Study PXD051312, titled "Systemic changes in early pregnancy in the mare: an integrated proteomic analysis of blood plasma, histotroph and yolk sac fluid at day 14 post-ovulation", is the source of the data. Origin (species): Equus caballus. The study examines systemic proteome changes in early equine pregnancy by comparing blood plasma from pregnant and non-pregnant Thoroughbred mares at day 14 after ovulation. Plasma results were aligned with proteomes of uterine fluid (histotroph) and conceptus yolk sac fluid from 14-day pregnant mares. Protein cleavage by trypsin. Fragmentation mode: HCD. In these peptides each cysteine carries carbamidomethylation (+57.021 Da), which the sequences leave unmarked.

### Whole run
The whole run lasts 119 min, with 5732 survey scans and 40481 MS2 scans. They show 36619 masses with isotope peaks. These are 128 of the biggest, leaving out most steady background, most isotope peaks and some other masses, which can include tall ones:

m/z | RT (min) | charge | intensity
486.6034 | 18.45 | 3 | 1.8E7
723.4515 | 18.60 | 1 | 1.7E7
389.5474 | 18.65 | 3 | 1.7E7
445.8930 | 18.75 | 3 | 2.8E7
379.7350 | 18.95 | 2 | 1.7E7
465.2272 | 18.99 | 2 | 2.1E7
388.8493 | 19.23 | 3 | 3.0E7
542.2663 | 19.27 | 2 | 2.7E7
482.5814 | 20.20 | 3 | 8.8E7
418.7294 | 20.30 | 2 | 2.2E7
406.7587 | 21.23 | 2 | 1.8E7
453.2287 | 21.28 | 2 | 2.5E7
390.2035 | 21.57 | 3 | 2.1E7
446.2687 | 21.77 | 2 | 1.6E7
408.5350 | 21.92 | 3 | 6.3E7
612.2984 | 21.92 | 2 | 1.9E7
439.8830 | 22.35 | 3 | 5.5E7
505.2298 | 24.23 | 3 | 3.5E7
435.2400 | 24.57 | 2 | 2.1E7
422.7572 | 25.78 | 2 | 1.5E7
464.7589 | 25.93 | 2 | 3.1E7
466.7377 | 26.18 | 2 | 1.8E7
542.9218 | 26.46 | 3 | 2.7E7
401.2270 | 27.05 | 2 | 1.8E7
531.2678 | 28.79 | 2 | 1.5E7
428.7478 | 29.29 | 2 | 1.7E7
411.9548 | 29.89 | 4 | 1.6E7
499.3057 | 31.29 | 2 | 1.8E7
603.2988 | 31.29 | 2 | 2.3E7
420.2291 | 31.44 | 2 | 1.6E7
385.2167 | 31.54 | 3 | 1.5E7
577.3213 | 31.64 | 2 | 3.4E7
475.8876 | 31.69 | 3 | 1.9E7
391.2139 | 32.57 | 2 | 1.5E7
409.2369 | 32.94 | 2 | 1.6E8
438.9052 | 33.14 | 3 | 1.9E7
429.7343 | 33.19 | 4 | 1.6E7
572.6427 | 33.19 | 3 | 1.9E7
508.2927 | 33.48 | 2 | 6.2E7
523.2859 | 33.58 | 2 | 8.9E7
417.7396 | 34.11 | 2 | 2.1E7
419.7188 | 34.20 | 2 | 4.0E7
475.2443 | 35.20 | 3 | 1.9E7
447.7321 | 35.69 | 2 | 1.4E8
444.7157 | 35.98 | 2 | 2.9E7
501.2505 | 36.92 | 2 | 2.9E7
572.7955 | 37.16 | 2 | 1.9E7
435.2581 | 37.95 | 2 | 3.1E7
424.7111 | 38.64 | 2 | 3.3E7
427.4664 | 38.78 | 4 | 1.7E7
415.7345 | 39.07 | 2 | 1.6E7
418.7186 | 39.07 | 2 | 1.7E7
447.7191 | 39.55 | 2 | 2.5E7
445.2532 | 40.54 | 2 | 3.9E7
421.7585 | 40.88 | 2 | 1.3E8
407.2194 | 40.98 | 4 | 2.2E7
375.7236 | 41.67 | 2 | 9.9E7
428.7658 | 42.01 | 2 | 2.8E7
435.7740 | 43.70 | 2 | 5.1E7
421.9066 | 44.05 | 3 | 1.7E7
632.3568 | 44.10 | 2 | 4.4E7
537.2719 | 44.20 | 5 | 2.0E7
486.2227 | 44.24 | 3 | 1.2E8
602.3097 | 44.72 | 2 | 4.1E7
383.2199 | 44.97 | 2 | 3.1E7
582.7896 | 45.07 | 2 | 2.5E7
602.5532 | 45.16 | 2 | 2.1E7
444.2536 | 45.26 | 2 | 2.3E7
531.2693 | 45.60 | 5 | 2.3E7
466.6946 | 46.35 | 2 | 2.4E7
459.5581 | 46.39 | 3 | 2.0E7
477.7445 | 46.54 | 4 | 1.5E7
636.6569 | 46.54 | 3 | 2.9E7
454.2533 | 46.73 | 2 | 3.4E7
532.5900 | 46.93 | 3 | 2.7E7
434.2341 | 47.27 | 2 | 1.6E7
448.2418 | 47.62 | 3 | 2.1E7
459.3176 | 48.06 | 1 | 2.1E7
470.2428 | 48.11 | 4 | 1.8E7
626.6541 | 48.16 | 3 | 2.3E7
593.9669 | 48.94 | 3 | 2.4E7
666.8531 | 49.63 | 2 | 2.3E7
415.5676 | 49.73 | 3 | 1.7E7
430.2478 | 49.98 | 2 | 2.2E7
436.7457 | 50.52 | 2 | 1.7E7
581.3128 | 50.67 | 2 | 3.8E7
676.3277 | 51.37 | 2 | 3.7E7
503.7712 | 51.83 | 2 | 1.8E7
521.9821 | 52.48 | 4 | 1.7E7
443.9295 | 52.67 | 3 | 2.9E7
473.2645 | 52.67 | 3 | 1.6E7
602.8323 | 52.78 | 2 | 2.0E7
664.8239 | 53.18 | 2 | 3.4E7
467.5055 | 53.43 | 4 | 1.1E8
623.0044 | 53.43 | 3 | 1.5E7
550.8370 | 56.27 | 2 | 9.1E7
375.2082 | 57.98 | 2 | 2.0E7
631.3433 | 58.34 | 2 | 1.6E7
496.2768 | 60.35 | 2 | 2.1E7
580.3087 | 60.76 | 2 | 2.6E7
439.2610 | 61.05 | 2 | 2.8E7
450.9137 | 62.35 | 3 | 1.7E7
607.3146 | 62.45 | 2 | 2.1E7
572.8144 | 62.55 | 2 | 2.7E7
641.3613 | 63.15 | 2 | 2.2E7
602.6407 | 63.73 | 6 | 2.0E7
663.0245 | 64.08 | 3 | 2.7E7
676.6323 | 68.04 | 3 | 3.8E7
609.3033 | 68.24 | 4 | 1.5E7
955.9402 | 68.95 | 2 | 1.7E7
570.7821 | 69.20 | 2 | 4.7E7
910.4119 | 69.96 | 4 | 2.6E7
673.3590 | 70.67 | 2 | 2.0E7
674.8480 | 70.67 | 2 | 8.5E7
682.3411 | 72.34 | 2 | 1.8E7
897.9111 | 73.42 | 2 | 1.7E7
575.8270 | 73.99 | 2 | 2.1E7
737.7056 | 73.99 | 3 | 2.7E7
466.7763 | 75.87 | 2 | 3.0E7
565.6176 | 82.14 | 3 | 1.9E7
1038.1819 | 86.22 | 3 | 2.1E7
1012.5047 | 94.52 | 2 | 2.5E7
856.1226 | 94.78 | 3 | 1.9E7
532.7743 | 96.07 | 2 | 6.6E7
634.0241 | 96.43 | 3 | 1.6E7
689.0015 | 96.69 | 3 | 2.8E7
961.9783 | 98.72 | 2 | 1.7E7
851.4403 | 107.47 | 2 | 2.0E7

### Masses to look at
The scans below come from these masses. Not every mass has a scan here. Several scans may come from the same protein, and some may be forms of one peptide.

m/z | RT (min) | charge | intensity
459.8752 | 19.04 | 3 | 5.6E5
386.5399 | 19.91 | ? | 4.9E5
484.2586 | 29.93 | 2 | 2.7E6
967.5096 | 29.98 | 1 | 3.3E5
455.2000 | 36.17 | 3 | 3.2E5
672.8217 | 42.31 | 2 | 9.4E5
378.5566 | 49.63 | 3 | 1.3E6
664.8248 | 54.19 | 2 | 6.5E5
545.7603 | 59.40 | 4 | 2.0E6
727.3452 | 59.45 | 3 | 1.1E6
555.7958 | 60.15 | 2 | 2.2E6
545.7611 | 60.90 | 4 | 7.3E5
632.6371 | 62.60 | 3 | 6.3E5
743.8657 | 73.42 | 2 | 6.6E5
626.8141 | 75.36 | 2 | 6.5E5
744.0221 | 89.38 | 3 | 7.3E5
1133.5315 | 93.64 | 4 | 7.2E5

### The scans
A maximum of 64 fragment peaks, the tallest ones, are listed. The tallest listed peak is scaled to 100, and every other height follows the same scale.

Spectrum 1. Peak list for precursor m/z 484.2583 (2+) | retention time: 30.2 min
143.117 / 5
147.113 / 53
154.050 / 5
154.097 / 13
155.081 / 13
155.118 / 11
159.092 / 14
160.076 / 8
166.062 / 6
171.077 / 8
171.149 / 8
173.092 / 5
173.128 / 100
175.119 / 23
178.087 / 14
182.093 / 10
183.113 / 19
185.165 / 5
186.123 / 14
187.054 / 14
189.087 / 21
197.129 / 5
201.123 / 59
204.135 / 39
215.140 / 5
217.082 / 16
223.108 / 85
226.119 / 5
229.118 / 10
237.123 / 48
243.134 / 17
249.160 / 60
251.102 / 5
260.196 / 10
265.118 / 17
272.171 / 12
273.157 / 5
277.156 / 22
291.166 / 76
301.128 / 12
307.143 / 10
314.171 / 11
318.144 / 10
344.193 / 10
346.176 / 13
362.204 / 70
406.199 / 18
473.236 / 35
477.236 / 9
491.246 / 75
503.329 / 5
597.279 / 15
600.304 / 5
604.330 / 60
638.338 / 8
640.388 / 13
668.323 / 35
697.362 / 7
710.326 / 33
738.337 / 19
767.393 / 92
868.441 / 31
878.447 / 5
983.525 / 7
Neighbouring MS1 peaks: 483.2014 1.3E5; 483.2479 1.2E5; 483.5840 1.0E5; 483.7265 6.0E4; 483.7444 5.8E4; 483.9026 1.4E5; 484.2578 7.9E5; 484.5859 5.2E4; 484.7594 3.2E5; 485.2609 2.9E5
Shortlist:
  VTYIEASGK, very strong
Source protein: Tartrate-resistant acid phosphatase type 5 (ACP5, F6WFF6)
Labelled peaks: {"147.113": "y1 +K", "204.135": "y2 +G", "291.166": "y3 +S", "362.204": "y4 +A", "491.246": "y5 +E", "604.330": "y6 +I", "767.393": "y7 +Y", "868.441": "y8 +T", "201.123": "b2 +VT", "186.123": "y2-H2O", "273.157": "y3-H2O", "344.193": "y4-H2O", "173.092": "y4-NH3++", "473.236": "y5-H2O", "237.123": "y5-H2O++", "183.113": "b2-H2O", "346.176": "b3-H2O", "173.128": "a2", "215.140": "internal-IE-CO", "243.134": "internal-IE", "249.160": "internal-YI-CO", "265.118": "internal-TY", "277.156": "internal-YI", "314.171": "internal-IEA", "406.199": "internal-YIE", "477.236": "internal-YIEA"}

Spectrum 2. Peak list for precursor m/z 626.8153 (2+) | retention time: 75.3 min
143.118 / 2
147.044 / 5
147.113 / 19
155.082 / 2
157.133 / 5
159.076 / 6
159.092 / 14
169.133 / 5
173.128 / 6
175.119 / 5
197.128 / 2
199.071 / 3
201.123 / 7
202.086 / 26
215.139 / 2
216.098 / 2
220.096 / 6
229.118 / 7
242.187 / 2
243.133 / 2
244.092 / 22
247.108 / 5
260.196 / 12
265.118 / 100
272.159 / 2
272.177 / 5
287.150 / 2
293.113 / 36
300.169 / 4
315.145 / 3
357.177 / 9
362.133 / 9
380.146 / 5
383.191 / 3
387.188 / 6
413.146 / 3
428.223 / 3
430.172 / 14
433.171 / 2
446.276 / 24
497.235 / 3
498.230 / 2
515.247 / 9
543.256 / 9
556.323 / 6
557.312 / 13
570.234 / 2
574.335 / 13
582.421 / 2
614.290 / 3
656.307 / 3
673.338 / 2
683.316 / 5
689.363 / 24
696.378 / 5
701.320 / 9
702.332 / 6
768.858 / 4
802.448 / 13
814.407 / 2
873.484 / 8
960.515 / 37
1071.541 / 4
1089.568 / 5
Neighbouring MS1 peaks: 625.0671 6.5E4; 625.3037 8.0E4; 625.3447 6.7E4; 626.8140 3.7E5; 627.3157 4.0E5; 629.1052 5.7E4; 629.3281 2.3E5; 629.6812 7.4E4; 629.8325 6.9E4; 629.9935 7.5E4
Shortlist:
  YESAIDQWLK, very strong
Source protein: Arylsulfatase K (ARSK, F6PQA7)
Labelled peaks: {"147.113": "y1 +K", "260.196": "y2 +L", "446.276": "y3 +W", "574.335": "y4 +Q", "689.363": "y5 +D", "802.448": "y6 +I", "873.484": "y7 +A", "960.515": "y8 +S", "1089.568": "y9 +E", "293.113": "b2 +YE", "380.146": "b3 +S", "242.187": "y2-H2O", "556.323": "y4-H2O", "557.312": "y4-NH3", "1071.541": "y9-H2O", "362.133": "b3-H2O", "433.171": "b4-H2O", "265.118": "a2", "159.076": "internal-SA", "201.123": "internal-ID-CO", "216.098": "internal-DQ-CO", "229.118": "internal-ID", "244.092": "internal-DQ", "272.159": "internal-SAI", "272.177": "internal-WL-CO", "287.150": "internal-QW-CO", "300.169": "internal-WL", "315.145": "internal-QW", "357.177": "internal-IDQ", "387.188": "internal-SAID", "430.172": "internal-DQW", "543.256": "internal-IDQW", "159.092": "imm W"}

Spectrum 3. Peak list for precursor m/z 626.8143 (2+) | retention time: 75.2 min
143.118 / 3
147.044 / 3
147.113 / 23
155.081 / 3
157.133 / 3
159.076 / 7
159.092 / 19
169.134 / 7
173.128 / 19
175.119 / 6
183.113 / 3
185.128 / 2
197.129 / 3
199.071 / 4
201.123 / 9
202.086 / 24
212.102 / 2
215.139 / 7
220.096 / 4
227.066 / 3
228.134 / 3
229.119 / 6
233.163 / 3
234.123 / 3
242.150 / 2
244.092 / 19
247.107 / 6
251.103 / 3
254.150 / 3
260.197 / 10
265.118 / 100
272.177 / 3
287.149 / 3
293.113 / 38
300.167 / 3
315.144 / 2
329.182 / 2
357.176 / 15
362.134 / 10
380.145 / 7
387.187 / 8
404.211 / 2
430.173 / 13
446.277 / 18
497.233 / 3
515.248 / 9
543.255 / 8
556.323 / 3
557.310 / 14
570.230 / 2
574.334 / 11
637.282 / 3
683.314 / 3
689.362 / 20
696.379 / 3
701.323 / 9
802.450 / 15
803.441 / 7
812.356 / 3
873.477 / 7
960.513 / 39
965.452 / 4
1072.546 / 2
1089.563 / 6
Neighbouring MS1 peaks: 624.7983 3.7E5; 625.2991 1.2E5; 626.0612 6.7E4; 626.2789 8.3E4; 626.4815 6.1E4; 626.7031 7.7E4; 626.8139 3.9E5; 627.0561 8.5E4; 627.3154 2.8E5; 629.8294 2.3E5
Same precursor as scan 2 and at about the same time. Recurring here: that scan's y2, y3, y4, y5, y6, y7, y8 and y9.
Shortlist:
  YESAIDQWLK, very strong
Source protein: Arylsulfatase K (ARSK, F6PQA7)
Labelled peaks: {"147.113": "y1 +K", "260.197": "y2 +L", "446.277": "y3 +W", "574.334": "y4 +Q", "689.362": "y5 +D", "802.450": "y6 +I", "873.477": "y7 +A", "960.513": "y8 +S", "1089.563": "y9 +E", "293.113": "b2 +YE", "380.145": "b3 +S", "556.323": "y4-H2O", "557.310": "y4-NH3", "362.134": "b3-H2O", "265.118": "a2", "157.133": "internal-AI-CO", "159.076": "internal-SA", "185.128": "internal-AI", "201.123": "internal-ID-CO", "229.119": "internal-ID", "244.092": "internal-DQ", "287.149": "internal-QW-CO", "315.144": "internal-QW", "357.176": "internal-IDQ", "387.187": "internal-SAID", "430.173": "internal-DQW", "543.255": "internal-IDQW", "159.092": "imm W"}

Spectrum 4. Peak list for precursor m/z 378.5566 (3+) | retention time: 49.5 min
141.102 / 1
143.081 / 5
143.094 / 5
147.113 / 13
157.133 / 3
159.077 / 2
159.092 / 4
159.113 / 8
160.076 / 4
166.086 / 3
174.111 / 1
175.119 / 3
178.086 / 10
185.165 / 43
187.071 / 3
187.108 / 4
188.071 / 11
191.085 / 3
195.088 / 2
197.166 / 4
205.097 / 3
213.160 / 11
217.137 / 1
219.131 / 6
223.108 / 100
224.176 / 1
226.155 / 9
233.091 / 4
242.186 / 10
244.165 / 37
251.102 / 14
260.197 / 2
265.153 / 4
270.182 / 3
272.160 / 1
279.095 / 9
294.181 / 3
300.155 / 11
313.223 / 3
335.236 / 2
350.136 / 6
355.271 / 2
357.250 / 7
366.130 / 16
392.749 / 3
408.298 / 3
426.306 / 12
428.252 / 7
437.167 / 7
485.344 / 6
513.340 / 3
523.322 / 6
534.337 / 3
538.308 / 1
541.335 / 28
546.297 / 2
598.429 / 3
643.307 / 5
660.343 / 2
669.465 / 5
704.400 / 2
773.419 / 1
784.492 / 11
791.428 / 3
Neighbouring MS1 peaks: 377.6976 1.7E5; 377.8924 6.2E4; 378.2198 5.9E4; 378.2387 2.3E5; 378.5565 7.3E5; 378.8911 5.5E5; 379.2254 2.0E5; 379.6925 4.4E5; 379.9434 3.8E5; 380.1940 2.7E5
Shortlist:
  VSYDAIKIPK, very strong
Source protein: Arylsulfatase K (ARSK, F6PQA7)
Labelled peaks: {"147.113": "y1 +K", "244.165": "y2 +P", "357.250": "y3 +I", "485.344": "y4 +K", "598.429": "y5 +I", "669.465": "y6 +A", "335.236": "y6++", "784.492": "y7 +D", "392.749": "y7++", "187.108": "b2 +VS", "226.155": "y2-H2O", "159.113": "a2"}

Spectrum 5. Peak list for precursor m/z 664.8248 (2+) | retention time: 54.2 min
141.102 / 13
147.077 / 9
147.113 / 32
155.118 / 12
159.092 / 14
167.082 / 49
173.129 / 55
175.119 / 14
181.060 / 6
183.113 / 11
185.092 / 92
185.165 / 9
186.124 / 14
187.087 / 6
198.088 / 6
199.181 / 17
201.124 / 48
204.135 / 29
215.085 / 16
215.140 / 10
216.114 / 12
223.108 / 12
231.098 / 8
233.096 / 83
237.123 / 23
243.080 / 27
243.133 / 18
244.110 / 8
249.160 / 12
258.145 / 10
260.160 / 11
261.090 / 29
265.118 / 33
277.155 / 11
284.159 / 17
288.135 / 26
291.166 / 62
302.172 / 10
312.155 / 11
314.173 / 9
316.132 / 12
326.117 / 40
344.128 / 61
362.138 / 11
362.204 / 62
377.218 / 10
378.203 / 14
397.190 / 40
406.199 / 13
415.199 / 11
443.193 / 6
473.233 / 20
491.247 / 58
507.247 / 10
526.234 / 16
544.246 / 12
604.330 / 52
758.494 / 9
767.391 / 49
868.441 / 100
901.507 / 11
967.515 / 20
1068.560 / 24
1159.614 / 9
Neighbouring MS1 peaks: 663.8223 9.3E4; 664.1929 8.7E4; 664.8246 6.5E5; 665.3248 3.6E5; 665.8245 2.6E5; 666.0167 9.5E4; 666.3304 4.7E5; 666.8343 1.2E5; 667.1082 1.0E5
Relative to scan 1, this peptide measures about 361.13 Da heavier. Shared peaks include that scan's y1, y2, y3, y4, y5, y6, y7 and y8.
Shortlist:
  EMTVTYIEASGK, very strong
Source protein: Tartrate-resistant acid phosphatase type 5 (ACP5, F6WFF6)
Labelled peaks: {"147.113": "y1 +K", "204.135": "y2 +G", "291.166": "y3 +S", "362.204": "y4 +A", "491.247": "y5 +E", "604.330": "y6 +I", "767.391": "y7 +Y", "868.441": "y8 +T", "967.515": "y9 +V", "1068.560": "y10 +T", "261.090": "b2 +EM", "362.138": "b3 +T", "186.124": "y2-H2O", "473.233": "y5-H2O", "243.080": "b2-H2O", "344.128": "b3-H2O", "443.193": "b4-H2O", "544.246": "b5-H2O", "233.096": "a2", "173.129": "internal-TV-CO", "183.113": "internal-TV-H2O", "201.124": "internal-TV", "215.140": "internal-IE-CO", "237.123": "internal-TY-CO", "243.133": "internal-IE", "249.160": "internal-YI-CO", "265.118": "internal-TY", "277.155": "internal-YI", "284.159": "internal-TVT-H2O", "302.172": "internal-TVT", "314.173": "internal-IEA", "378.203": "internal-TYI", "406.199": "internal-YIE", "507.247": "internal-TYIE"}

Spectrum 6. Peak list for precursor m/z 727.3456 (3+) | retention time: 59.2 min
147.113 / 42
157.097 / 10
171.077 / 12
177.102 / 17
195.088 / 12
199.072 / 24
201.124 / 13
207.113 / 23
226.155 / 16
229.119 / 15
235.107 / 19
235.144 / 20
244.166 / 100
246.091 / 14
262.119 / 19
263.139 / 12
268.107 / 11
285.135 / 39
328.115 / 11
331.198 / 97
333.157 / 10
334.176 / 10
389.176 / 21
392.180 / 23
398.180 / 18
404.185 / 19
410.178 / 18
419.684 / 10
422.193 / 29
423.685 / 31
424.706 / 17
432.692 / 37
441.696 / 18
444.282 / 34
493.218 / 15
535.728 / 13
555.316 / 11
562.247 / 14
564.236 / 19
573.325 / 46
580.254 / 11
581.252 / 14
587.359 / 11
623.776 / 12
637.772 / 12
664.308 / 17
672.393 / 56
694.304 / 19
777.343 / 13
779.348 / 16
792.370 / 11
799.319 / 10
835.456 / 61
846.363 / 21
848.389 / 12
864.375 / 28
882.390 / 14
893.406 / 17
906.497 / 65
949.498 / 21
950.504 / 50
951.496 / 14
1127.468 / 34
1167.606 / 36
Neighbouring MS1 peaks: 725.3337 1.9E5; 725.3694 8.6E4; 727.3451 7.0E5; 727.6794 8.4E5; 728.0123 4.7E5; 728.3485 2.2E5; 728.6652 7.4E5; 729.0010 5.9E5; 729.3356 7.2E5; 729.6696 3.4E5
Shortlist:
  FHHGTNTSMGGFAYVEISPK, very strong
Source protein: Tartrate-resistant acid phosphatase type 5 (ACP5, F6WFF6)
Labelled peaks: {"147.113": "y1 +K", "244.166": "y2 +P", "331.198": "y3 +S", "444.282": "y4 +I", "573.325": "y5 +E", "672.393": "y6 +V", "835.456": "y7 +Y", "906.497": "y8 +A", "1167.606": "y11 +GGF", "285.135": "b2 +FH", "422.193": "b3 +H", "694.304": "b6 +GTN", "398.180": "b7++ +T", "882.390": "b8 +S", "441.696": "b8++", "535.728": "b10++ +MG", "1127.468": "b11 +G", "564.236": "b11++", "637.772": "b12++ +F", "226.155": "y2-H2O", "157.097": "y3-H2O++", "555.316": "y5-H2O", "792.370": "y15-NH3++", "404.185": "b3-H2O", "562.247": "b5-H2O", "777.343": "b7-H2O", "389.176": "b7-H2O++", "864.375": "b8-H2O", "432.692": "b8-H2O++", "195.088": "internal-HG", "201.124": "internal-IS", "207.113": "internal-AY-CO", "229.119": "internal-VE", "235.107": "internal-AY", "235.144": "internal-YV-CO", "246.091": "internal-MGG", "262.119": "internal-GGF", "263.139": "internal-YV", "333.157": "internal-GGFA", "334.176": "internal-AYV", "392.180": "internal-YVE", "410.178": "internal-HGTN"}

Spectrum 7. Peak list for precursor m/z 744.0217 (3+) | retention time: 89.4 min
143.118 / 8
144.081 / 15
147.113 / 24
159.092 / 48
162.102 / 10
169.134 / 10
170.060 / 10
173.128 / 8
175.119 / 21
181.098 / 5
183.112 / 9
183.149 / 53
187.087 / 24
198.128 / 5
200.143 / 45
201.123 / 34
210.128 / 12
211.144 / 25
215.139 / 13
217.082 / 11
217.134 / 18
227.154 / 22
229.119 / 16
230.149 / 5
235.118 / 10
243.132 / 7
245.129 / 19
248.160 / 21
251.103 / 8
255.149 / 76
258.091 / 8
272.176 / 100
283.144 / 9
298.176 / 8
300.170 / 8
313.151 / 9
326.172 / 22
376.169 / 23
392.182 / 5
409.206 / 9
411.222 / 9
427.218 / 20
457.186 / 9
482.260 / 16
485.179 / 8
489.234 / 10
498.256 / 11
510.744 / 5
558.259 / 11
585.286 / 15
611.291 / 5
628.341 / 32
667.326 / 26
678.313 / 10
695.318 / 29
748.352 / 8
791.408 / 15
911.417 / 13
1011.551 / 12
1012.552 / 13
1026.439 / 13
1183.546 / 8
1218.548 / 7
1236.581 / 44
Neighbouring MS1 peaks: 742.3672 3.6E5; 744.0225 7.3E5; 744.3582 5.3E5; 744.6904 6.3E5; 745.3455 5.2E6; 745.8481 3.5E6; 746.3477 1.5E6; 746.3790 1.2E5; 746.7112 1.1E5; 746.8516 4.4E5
Shortlist:
  WLPLSEMHPIDYYSSYTK, very strong
Source protein: Arylsulfatase K (ARSK, F6PQA7)
Labelled peaks: {"147.113": "y1 +K", "248.160": "y2 +T", "411.222": "y3 +Y", "498.256": "y4 +S", "585.286": "y5 +S", "748.352": "y6 +Y", "911.417": "y7 +Y", "1026.439": "y8 +D", "1236.581": "y10 +PI", "300.170": "b2 +WL", "230.149": "y2-H2O", "678.313": "y11-H2O++", "272.176": "a2", "298.176": "internal-PLS", "326.172": "internal-PID", "392.182": "internal-IDY", "427.218": "internal-PLSE", "485.179": "internal-SEMH", "489.234": "internal-PIDY", "558.259": "internal-PLSEM", "695.318": "internal-PLSEMH", "159.092": "imm W"}

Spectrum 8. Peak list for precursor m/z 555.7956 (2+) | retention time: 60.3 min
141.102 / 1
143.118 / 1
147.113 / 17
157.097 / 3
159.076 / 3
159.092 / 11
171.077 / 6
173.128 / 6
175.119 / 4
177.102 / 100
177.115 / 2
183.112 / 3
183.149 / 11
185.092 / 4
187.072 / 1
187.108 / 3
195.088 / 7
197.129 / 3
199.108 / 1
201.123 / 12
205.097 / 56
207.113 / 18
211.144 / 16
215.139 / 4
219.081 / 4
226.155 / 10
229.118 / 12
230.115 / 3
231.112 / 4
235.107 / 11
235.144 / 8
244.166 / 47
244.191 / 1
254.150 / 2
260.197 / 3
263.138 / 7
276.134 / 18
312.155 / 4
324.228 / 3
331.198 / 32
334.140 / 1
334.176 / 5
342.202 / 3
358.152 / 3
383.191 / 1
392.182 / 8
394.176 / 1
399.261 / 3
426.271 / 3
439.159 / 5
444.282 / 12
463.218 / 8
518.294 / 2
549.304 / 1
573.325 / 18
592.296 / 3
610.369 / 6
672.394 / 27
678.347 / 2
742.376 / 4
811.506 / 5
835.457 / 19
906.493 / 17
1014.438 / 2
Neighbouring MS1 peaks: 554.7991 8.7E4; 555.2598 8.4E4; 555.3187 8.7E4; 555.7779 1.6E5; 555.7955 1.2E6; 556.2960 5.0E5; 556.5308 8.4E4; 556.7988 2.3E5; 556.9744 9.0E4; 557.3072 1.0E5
Relative to scan 6, the neutral mass is about 1069.44 Da lighter. The peaks in common include scan 6's y1, y2, y3, y4, y5, y6, y7 and y8.
Shortlist:
  GFAYVEISPK, very strong
Source protein: Tartrate-resistant acid phosphatase type 5 (ACP5, F6WFF6)
Labelled peaks: {"147.113": "y1 +K", "244.166": "y2 +P", "331.198": "y3 +S", "444.282": "y4 +I", "573.325": "y5 +E", "672.394": "y6 +V", "835.457": "y7 +Y", "906.493": "y8 +A", "205.097": "b2 +GF", "276.134": "b3 +A", "226.155": "y2-H2O", "426.271": "y4-H2O", "177.102": "a2", "157.097": "internal-SP-CO", "173.128": "internal-IS-CO", "183.112": "internal-IS-H2O", "185.092": "internal-SP", "201.123": "internal-IS", "207.113": "internal-AY-CO", "229.118": "internal-VE", "235.107": "internal-AY", "235.144": "internal-YV-CO", "263.138": "internal-YV", "334.176": "internal-AYV", "342.202": "internal-VEI", "392.182": "internal-YVE", "463.218": "internal-AYVE"}

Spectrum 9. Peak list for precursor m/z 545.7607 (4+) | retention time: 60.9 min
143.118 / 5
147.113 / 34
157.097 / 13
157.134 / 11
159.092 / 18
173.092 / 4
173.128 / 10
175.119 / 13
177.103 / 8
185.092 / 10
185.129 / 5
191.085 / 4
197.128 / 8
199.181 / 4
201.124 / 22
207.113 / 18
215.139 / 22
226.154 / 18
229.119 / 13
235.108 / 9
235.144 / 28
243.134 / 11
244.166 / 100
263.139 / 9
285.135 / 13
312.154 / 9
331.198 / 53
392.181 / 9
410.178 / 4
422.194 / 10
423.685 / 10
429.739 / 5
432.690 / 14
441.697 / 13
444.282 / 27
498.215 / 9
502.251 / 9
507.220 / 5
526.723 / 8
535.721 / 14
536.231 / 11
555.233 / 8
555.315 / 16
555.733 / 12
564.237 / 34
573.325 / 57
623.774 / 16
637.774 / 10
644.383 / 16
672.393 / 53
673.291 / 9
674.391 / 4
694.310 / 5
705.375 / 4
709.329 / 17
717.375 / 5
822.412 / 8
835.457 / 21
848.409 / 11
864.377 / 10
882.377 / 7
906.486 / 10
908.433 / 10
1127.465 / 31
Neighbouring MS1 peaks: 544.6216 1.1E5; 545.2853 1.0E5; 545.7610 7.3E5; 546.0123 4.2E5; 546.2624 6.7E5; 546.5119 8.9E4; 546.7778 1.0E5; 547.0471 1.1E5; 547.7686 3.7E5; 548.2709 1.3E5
The same neutral mass as scan 6, at another charge, but 2 min later. Recurring here: that scan's y1, y2, y3, y4, y5, y6, y7 and y8.
Shortlist:
  FHHGTNTSMGGFAYVEISPK, very strong
Source protein: Tartrate-resistant acid phosphatase type 5 (ACP5, F6WFF6)
Labelled peaks: {"147.113": "y1 +K", "244.166": "y2 +P", "331.198": "y3 +S", "444.282": "y4 +I", "573.325": "y5 +E", "672.393": "y6 +V", "835.457": "y7 +Y", "906.486": "y8 +A", "285.135": "b2 +FH", "422.194": "b3 +H", "694.310": "b6 +GTN", "441.697": "b8++ +TS", "507.220": "b9++ +M", "1127.465": "b11 +GG", "564.237": "b11++", "637.774": "b12++ +F", "673.291": "b13++ +A", "226.154": "y2-H2O", "157.097": "y3-H2O++", "555.315": "y5-H2O", "864.377": "b8-H2O", "432.690": "b8-H2O++", "498.215": "b9-H2O++", "526.723": "b10-H2O++", "555.233": "b11-H2O++", "173.128": "internal-IS-CO", "185.092": "internal-SP", "201.124": "internal-IS", "207.113": "internal-AY-CO", "215.139": "internal-EI-CO", "229.119": "internal-VE", "235.108": "internal-AY", "235.144": "internal-YV-CO", "243.134": "internal-EI", "263.139": "internal-YV", "392.181": "internal-YVE", "410.178": "internal-HGTN"}

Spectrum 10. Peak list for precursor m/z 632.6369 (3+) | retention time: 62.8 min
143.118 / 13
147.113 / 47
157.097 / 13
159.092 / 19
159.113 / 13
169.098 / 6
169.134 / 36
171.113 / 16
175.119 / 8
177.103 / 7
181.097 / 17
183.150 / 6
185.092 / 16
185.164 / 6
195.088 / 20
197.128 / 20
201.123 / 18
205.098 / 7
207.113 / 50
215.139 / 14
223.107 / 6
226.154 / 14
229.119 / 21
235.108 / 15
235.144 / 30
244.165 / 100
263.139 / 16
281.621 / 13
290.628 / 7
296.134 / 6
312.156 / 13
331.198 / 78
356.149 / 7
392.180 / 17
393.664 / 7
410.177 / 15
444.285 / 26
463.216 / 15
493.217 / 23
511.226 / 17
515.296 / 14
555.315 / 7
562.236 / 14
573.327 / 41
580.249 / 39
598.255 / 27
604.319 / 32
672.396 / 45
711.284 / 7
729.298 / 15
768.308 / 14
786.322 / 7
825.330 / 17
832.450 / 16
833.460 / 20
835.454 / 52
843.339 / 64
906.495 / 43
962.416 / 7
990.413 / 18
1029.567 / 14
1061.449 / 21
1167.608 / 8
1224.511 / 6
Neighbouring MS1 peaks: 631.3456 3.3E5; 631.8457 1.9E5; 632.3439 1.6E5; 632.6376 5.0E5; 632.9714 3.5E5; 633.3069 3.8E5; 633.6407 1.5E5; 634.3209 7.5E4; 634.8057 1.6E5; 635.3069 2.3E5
Relative to scan 9, the neutral mass is about 284.12 Da lighter. Recurring here: that scan's y1, y2, y3, y4, y5, y6, y7 and y8. Shifted by that mass: that scan's b6 to 410.177 (b4 here), b11 to 843.339 (b9 here).
Shortlist:
  HGTNTSMGGFAYVEISPK, very strong
Source protein: Tartrate-resistant acid phosphatase type 5 (ACP5, F6WFF6)
Labelled peaks: {"147.113": "y1 +K", "244.165": "y2 +P", "331.198": "y3 +S", "444.285": "y4 +I", "573.327": "y5 +E", "672.396": "y6 +V", "835.454": "y7 +Y", "906.495": "y8 +A", "1167.608": "y11 +GGF", "195.088": "b2 +HG", "296.134": "b3 +T", "410.177": "b4 +N", "511.226": "b5 +T", "598.255": "b6 +S", "729.298": "b7 +M", "786.322": "b8 +G", "393.664": "b8++", "843.339": "b9 +G", "990.413": "b10 +F", "1061.449": "b11 +A", "1224.511": "b12 +Y", "226.154": "y2-H2O", "157.097": "y3-H2O++", "555.315": "y5-H2O", "493.217": "b5-H2O", "580.249": "b6-H2O", "290.628": "b6-H2O++", "711.284": "b7-H2O", "356.149": "b7-H2O++", "768.308": "b8-H2O", "825.330": "b9-H2O", "962.416": "a10", "177.103": "internal-GF-CO", "185.092": "internal-SP", "201.123": "internal-IS", "205.098": "internal-GF", "207.113": "internal-AY-CO", "229.119": "internal-VE", "235.108": "internal-AY", "235.144": "internal-YV-CO", "263.139": "internal-YV", "392.180": "internal-YVE", "463.216": "internal-AYVE"}

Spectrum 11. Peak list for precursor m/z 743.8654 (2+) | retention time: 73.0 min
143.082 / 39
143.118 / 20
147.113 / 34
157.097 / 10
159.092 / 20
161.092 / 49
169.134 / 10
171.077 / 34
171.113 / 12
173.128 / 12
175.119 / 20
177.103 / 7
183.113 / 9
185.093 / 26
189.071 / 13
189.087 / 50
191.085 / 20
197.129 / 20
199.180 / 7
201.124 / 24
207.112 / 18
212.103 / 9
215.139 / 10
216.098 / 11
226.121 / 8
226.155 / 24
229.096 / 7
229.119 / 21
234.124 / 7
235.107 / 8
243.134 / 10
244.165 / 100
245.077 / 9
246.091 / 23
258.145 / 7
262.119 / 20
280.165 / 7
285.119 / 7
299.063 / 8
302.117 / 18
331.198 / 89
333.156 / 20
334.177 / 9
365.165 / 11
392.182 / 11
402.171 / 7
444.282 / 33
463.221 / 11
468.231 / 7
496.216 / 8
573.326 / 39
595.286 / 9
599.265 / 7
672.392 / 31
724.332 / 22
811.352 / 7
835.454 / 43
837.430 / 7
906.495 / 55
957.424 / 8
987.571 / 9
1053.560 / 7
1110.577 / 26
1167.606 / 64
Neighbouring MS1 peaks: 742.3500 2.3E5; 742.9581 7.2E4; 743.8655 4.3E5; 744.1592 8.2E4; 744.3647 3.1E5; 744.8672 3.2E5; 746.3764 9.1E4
Relative to scan 8, this peptide measures about 376.14 Da heavier. Recurring here: scan 8's y1, y2, y3, y4, y5, y6, y7 and y8.
Shortlist:
  TSMGGFAYVEISPK, very strong
Source protein: Tartrate-resistant acid phosphatase type 5 (ACP5, F6WFF6)
Labelled peaks: {"147.113": "y1 +K", "244.165": "y2 +P", "331.198": "y3 +S", "444.282": "y4 +I", "573.326": "y5 +E", "672.392": "y6 +V", "835.454": "y7 +Y", "906.495": "y8 +A", "1053.560": "y9 +F", "1110.577": "y10 +G", "1167.606": "y11 +G", "189.087": "b2 +TS", "226.155": "y2-H2O", "171.077": "b2-H2O", "302.117": "b3-H2O", "161.092": "a2", "157.097": "internal-SP-CO", "173.128": "internal-IS-CO", "183.113": "internal-IS-H2O", "185.093": "internal-SP", "189.071": "internal-MG", "201.124": "internal-IS", "207.112": "internal-AY-CO", "215.139": "internal-EI-CO", "229.119": "internal-VE", "235.107": "internal-AY", "243.134": "internal-EI", "246.091": "internal-MGG", "262.119": "internal-GGF", "333.156": "internal-GGFA", "334.177": "internal-AYV", "392.182": "internal-YVE", "463.221": "internal-AYVE"}

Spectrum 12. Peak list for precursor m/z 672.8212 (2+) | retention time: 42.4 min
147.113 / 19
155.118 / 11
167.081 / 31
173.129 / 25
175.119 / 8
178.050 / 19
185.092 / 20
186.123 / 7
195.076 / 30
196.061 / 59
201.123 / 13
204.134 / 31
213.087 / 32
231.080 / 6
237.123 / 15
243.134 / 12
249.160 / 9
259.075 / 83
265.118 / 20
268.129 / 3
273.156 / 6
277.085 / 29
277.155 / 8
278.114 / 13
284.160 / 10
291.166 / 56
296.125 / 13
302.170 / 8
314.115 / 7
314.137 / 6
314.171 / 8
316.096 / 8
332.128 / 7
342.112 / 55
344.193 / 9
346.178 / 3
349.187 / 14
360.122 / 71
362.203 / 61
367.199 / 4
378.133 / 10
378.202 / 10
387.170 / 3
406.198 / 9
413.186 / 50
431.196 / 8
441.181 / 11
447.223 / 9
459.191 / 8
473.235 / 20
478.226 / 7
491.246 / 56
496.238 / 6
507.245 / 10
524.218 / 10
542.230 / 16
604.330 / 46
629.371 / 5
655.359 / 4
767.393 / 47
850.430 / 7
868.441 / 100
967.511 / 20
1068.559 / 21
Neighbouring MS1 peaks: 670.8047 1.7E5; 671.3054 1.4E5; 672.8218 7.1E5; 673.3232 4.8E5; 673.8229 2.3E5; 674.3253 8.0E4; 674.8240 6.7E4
Relative to scan 5, the neutral mass is about 15.99 Da heavier. The peaks in common include scan 5's y3, y4, y5, y6, y7, y8, y9 and y10. Moved by the same mass: scan 5's b2 to 277.085, b3 to 378.133.
Shortlist:
  EM(ox)TVTYIEASGK, very strong
Source protein: Tartrate-resistant acid phosphatase type 5 (ACP5, F6WFF6)
Labelled peaks: {"147.113": "y1 +K", "204.134": "y2 +G", "291.166": "y3 +S", "362.203": "y4 +A", "491.246": "y5 +E", "604.330": "y6 +I", "767.393": "y7 +Y", "868.441": "y8 +T", "967.511": "y9 +V", "1068.559": "y10 +T", "277.085": "b2 +EM(ox)", "378.133": "b3 +T", "186.123": "y2-H2O", "273.156": "y3-H2O", "344.193": "y4-H2O", "473.235": "y5-H2O", "850.430": "y8-H2O", "213.087": "b2-CH4SO", "259.075": "b2-H2O", "314.137": "b3-CH4SO", "360.122": "b3-H2O", "459.191": "b4-H2O", "173.129": "internal-TV-CO", "201.123": "internal-TV", "237.123": "internal-TY-CO", "243.134": "internal-IE", "249.160": "internal-YI-CO", "265.118": "internal-TY", "277.155": "internal-YI", "284.160": "internal-TVT-H2O", "302.170": "internal-TVT", "314.171": "internal-IEA", "378.202": "internal-TYI", "406.198": "internal-YIE", "507.245": "internal-TYIE"}

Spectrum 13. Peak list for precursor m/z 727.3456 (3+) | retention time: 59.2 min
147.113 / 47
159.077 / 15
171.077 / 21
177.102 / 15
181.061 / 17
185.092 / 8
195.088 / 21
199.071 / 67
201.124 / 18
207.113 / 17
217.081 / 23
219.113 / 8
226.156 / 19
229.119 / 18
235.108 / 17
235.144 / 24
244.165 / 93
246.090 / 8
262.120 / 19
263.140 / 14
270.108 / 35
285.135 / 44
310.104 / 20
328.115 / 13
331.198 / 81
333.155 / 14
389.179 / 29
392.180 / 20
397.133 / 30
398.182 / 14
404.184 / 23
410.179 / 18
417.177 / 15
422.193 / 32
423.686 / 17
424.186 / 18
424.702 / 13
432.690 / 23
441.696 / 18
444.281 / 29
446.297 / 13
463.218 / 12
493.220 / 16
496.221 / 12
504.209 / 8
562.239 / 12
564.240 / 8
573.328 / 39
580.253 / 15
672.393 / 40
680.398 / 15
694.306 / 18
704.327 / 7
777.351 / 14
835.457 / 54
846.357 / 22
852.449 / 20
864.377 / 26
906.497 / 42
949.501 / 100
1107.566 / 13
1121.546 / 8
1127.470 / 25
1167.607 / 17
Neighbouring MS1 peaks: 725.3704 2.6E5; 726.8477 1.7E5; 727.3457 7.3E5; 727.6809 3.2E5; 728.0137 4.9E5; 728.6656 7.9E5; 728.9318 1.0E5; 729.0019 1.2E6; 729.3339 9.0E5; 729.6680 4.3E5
The same precursor as scan 6 and at about the same time. The peaks in common include scan 6's y2, y3, y4, y5, y6, y7, y8 and y11.
Shortlist:
  FHHGTNTSMGGFAYVEISPK, very strong
Source protein: Tartrate-resistant acid phosphatase type 5 (ACP5, F6WFF6)
Labelled peaks: {"147.113": "y1 +K", "244.165": "y2 +P", "331.198": "y3 +S", "444.281": "y4 +I", "573.328": "y5 +E", "672.393": "y6 +V", "835.457": "y7 +Y", "906.497": "y8 +A", "1167.607": "y11 +GGF", "285.135": "b2 +FH", "422.193": "b3 +H", "694.306": "b6 +GTN", "398.182": "b7++ +T", "441.696": "b8++ +S", "1127.470": "b11 +MGG", "564.240": "b11++", "226.156": "y2-H2O", "404.184": "b3-H2O", "777.351": "b7-H2O", "389.179": "b7-H2O++", "864.377": "b8-H2O", "432.690": "b8-H2O++", "159.077": "internal-GT", "185.092": "internal-SP", "195.088": "internal-HG", "201.124": "internal-IS", "207.113": "internal-AY-CO", "219.113": "internal-FA", "229.119": "internal-VE", "235.108": "internal-AY", "235.144": "internal-YV-CO", "246.090": "internal-MGG", "262.120": "internal-GGF", "263.140": "internal-YV", "333.155": "internal-GGFA", "392.180": "internal-YVE", "410.179": "internal-HGTN", "463.218": "internal-AYVE"}

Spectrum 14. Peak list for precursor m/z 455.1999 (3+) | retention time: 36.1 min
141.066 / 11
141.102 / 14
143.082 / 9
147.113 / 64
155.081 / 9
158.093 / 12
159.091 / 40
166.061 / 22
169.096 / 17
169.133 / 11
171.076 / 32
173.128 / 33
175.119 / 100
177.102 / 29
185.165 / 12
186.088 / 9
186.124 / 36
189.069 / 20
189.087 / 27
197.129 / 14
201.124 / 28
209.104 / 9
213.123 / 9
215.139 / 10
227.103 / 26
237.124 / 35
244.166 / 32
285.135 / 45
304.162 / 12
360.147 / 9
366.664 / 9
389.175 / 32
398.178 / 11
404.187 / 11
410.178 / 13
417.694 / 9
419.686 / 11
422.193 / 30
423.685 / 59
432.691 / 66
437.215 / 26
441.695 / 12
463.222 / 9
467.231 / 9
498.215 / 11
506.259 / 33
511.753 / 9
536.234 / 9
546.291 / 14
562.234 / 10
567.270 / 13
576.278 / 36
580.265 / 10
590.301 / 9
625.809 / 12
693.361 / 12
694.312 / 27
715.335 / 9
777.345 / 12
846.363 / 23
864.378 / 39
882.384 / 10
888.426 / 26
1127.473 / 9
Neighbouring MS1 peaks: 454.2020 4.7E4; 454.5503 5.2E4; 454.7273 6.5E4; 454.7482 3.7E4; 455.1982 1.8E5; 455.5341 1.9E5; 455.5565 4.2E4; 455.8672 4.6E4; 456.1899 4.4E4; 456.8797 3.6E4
Against scan 9, the neutral mass is about 816.44 Da lighter. Shared peaks include scan 9's b2, b3, b6, b8++ and b11.
Shortlist:
  FHHGTNTSMGGFA, very strong
Source protein: Tartrate-resistant acid phosphatase type 5 (ACP5, F6WFF6)
Labelled peaks: {"237.124": "y2 +FA", "285.135": "b2 +FH", "422.193": "b3 +H", "580.265": "b5 +GT", "694.312": "b6 +N", "398.178": "b7++ +T", "882.384": "b8 +S", "441.695": "b8++", "1127.473": "b11 +MGG", "404.187": "b3-H2O", "777.345": "b7-H2O", "389.175": "b7-H2O++", "864.378": "b8-H2O", "432.691": "b8-H2O++", "498.215": "b9-H2O++", "410.178": "internal-HGTN"}

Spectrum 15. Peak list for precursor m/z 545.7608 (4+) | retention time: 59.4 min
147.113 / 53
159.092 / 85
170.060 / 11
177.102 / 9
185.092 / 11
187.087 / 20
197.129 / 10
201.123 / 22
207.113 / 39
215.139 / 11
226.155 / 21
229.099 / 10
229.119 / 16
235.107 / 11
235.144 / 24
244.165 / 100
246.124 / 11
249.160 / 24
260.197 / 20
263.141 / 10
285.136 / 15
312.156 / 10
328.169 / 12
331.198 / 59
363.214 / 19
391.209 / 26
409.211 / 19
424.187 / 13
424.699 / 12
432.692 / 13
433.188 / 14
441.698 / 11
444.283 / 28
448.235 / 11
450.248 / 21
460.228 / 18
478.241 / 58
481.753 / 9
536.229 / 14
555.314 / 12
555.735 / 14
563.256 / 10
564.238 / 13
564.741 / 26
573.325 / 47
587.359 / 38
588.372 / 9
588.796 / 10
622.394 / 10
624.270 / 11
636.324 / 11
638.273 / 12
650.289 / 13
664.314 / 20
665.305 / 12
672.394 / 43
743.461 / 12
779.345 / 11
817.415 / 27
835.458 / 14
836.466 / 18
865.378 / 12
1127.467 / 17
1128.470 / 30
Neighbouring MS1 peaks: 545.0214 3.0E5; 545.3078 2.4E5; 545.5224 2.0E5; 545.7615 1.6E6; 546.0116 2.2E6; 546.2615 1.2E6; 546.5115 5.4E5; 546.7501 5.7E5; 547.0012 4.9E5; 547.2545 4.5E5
The same precursor as scan 9, but 2 min earlier. Recurring here: that scan's b11++, y1, y2, y3, y4, y5, y6 and y7.
Shortlist:
  FHHGTNTSMGGFAYVEISPK, very strong
Source protein: Tartrate-resistant acid phosphatase type 5 (ACP5, F6WFF6)
Labelled peaks: {"147.113": "y1 +K", "244.165": "y2 +P", "331.198": "y3 +S", "444.283": "y4 +I", "573.325": "y5 +E", "672.394": "y6 +V", "835.458": "y7 +Y", "285.136": "b2 +FH", "441.698": "b8++", "1127.467": "b11 +MGG", "564.238": "b11++", "226.155": "y2-H2O", "555.314": "y5-H2O", "432.692": "b8-H2O++", "433.188": "b8-NH3++"}

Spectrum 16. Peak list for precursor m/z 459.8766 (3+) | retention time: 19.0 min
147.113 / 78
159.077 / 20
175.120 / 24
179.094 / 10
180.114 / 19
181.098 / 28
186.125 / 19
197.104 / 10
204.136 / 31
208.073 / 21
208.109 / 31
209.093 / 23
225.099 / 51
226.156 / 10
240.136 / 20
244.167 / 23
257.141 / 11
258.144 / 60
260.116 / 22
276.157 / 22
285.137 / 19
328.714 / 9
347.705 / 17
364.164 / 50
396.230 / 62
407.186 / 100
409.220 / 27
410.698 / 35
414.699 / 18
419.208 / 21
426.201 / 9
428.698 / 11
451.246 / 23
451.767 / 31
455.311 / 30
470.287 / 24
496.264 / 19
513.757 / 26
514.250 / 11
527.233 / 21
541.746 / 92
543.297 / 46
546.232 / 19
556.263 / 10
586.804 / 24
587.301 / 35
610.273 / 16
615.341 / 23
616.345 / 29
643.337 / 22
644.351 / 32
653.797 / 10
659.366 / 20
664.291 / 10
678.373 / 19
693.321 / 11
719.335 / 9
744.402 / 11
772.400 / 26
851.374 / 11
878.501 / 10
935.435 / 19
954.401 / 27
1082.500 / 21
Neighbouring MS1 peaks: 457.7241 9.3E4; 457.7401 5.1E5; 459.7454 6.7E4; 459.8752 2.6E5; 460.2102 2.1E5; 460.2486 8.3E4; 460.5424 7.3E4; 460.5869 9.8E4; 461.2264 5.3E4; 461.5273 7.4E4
Shortlist:
  ASHFDRHYCGK, very strong
Source protein: Ubiquitin-ribosomal protein eS31 fusion protein (A0A9L0TM80)
Labelled peaks: {"147.113": "y1 +K", "204.136": "y2 +G", "364.164": "y3 +C", "527.233": "y4 +Y", "664.291": "y5 +H", "410.698": "y6++ +R", "1082.500": "y8 +FD", "541.746": "y8++", "610.273": "y9++ +H", "407.186": "y9+++", "653.797": "y10++ +S", "159.077": "b2 +AS", "851.374": "b7", "426.201": "b7++", "186.125": "y2-H2O", "419.208": "internal-FDR", "556.263": "internal-HFDR"}

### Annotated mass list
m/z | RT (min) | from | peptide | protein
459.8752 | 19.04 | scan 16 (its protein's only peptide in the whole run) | ASHFDRHYCGK | Ubiquitin-ribosomal protein eS31 fusion protein (A0A9L0TM80) (rests on one peptide)
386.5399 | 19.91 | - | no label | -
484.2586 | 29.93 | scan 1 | VTYIEASGK | ACP5
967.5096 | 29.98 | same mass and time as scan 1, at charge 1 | VTYIEASGK | ACP5
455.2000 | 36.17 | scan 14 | FHHGTNTSMGGFA | ACP5
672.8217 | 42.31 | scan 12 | EM(ox)TVTYIEASGK | ACP5
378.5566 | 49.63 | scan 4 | VSYDAIKIPK | ARSK
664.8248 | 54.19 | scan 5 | EMTVTYIEASGK | ACP5
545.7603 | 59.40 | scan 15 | FHHGTNTSMGGFAYVEISPK | ACP5
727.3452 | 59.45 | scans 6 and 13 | FHHGTNTSMGGFAYVEISPK | ACP5
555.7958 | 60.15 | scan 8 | GFAYVEISPK | ACP5
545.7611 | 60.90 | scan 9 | FHHGTNTSMGGFAYVEISPK | ACP5
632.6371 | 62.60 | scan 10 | HGTNTSMGGFAYVEISPK | ACP5
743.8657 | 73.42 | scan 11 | TSMGGFAYVEISPK | ACP5
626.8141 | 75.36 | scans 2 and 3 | YESAIDQWLK | ARSK
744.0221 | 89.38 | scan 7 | WLPLSEMHPIDYYSSYTK | ARSK
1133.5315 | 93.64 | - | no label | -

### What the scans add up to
- Scans 1, 5, 6, 8, 9, 10, 11, 12, 13, 14 and 15: 7 peptides of Tartrate-resistant acid phosphatase type 5 (ACP5, F6WFF6). These scans cover residues 281-312 of its 335 residues.
- Scans 2, 3, 4 and 7: 3 peptides of Arylsulfatase K (ARSK, F6PQA7). These scans cover residues 238-265 and 523-532 of its 543 residues.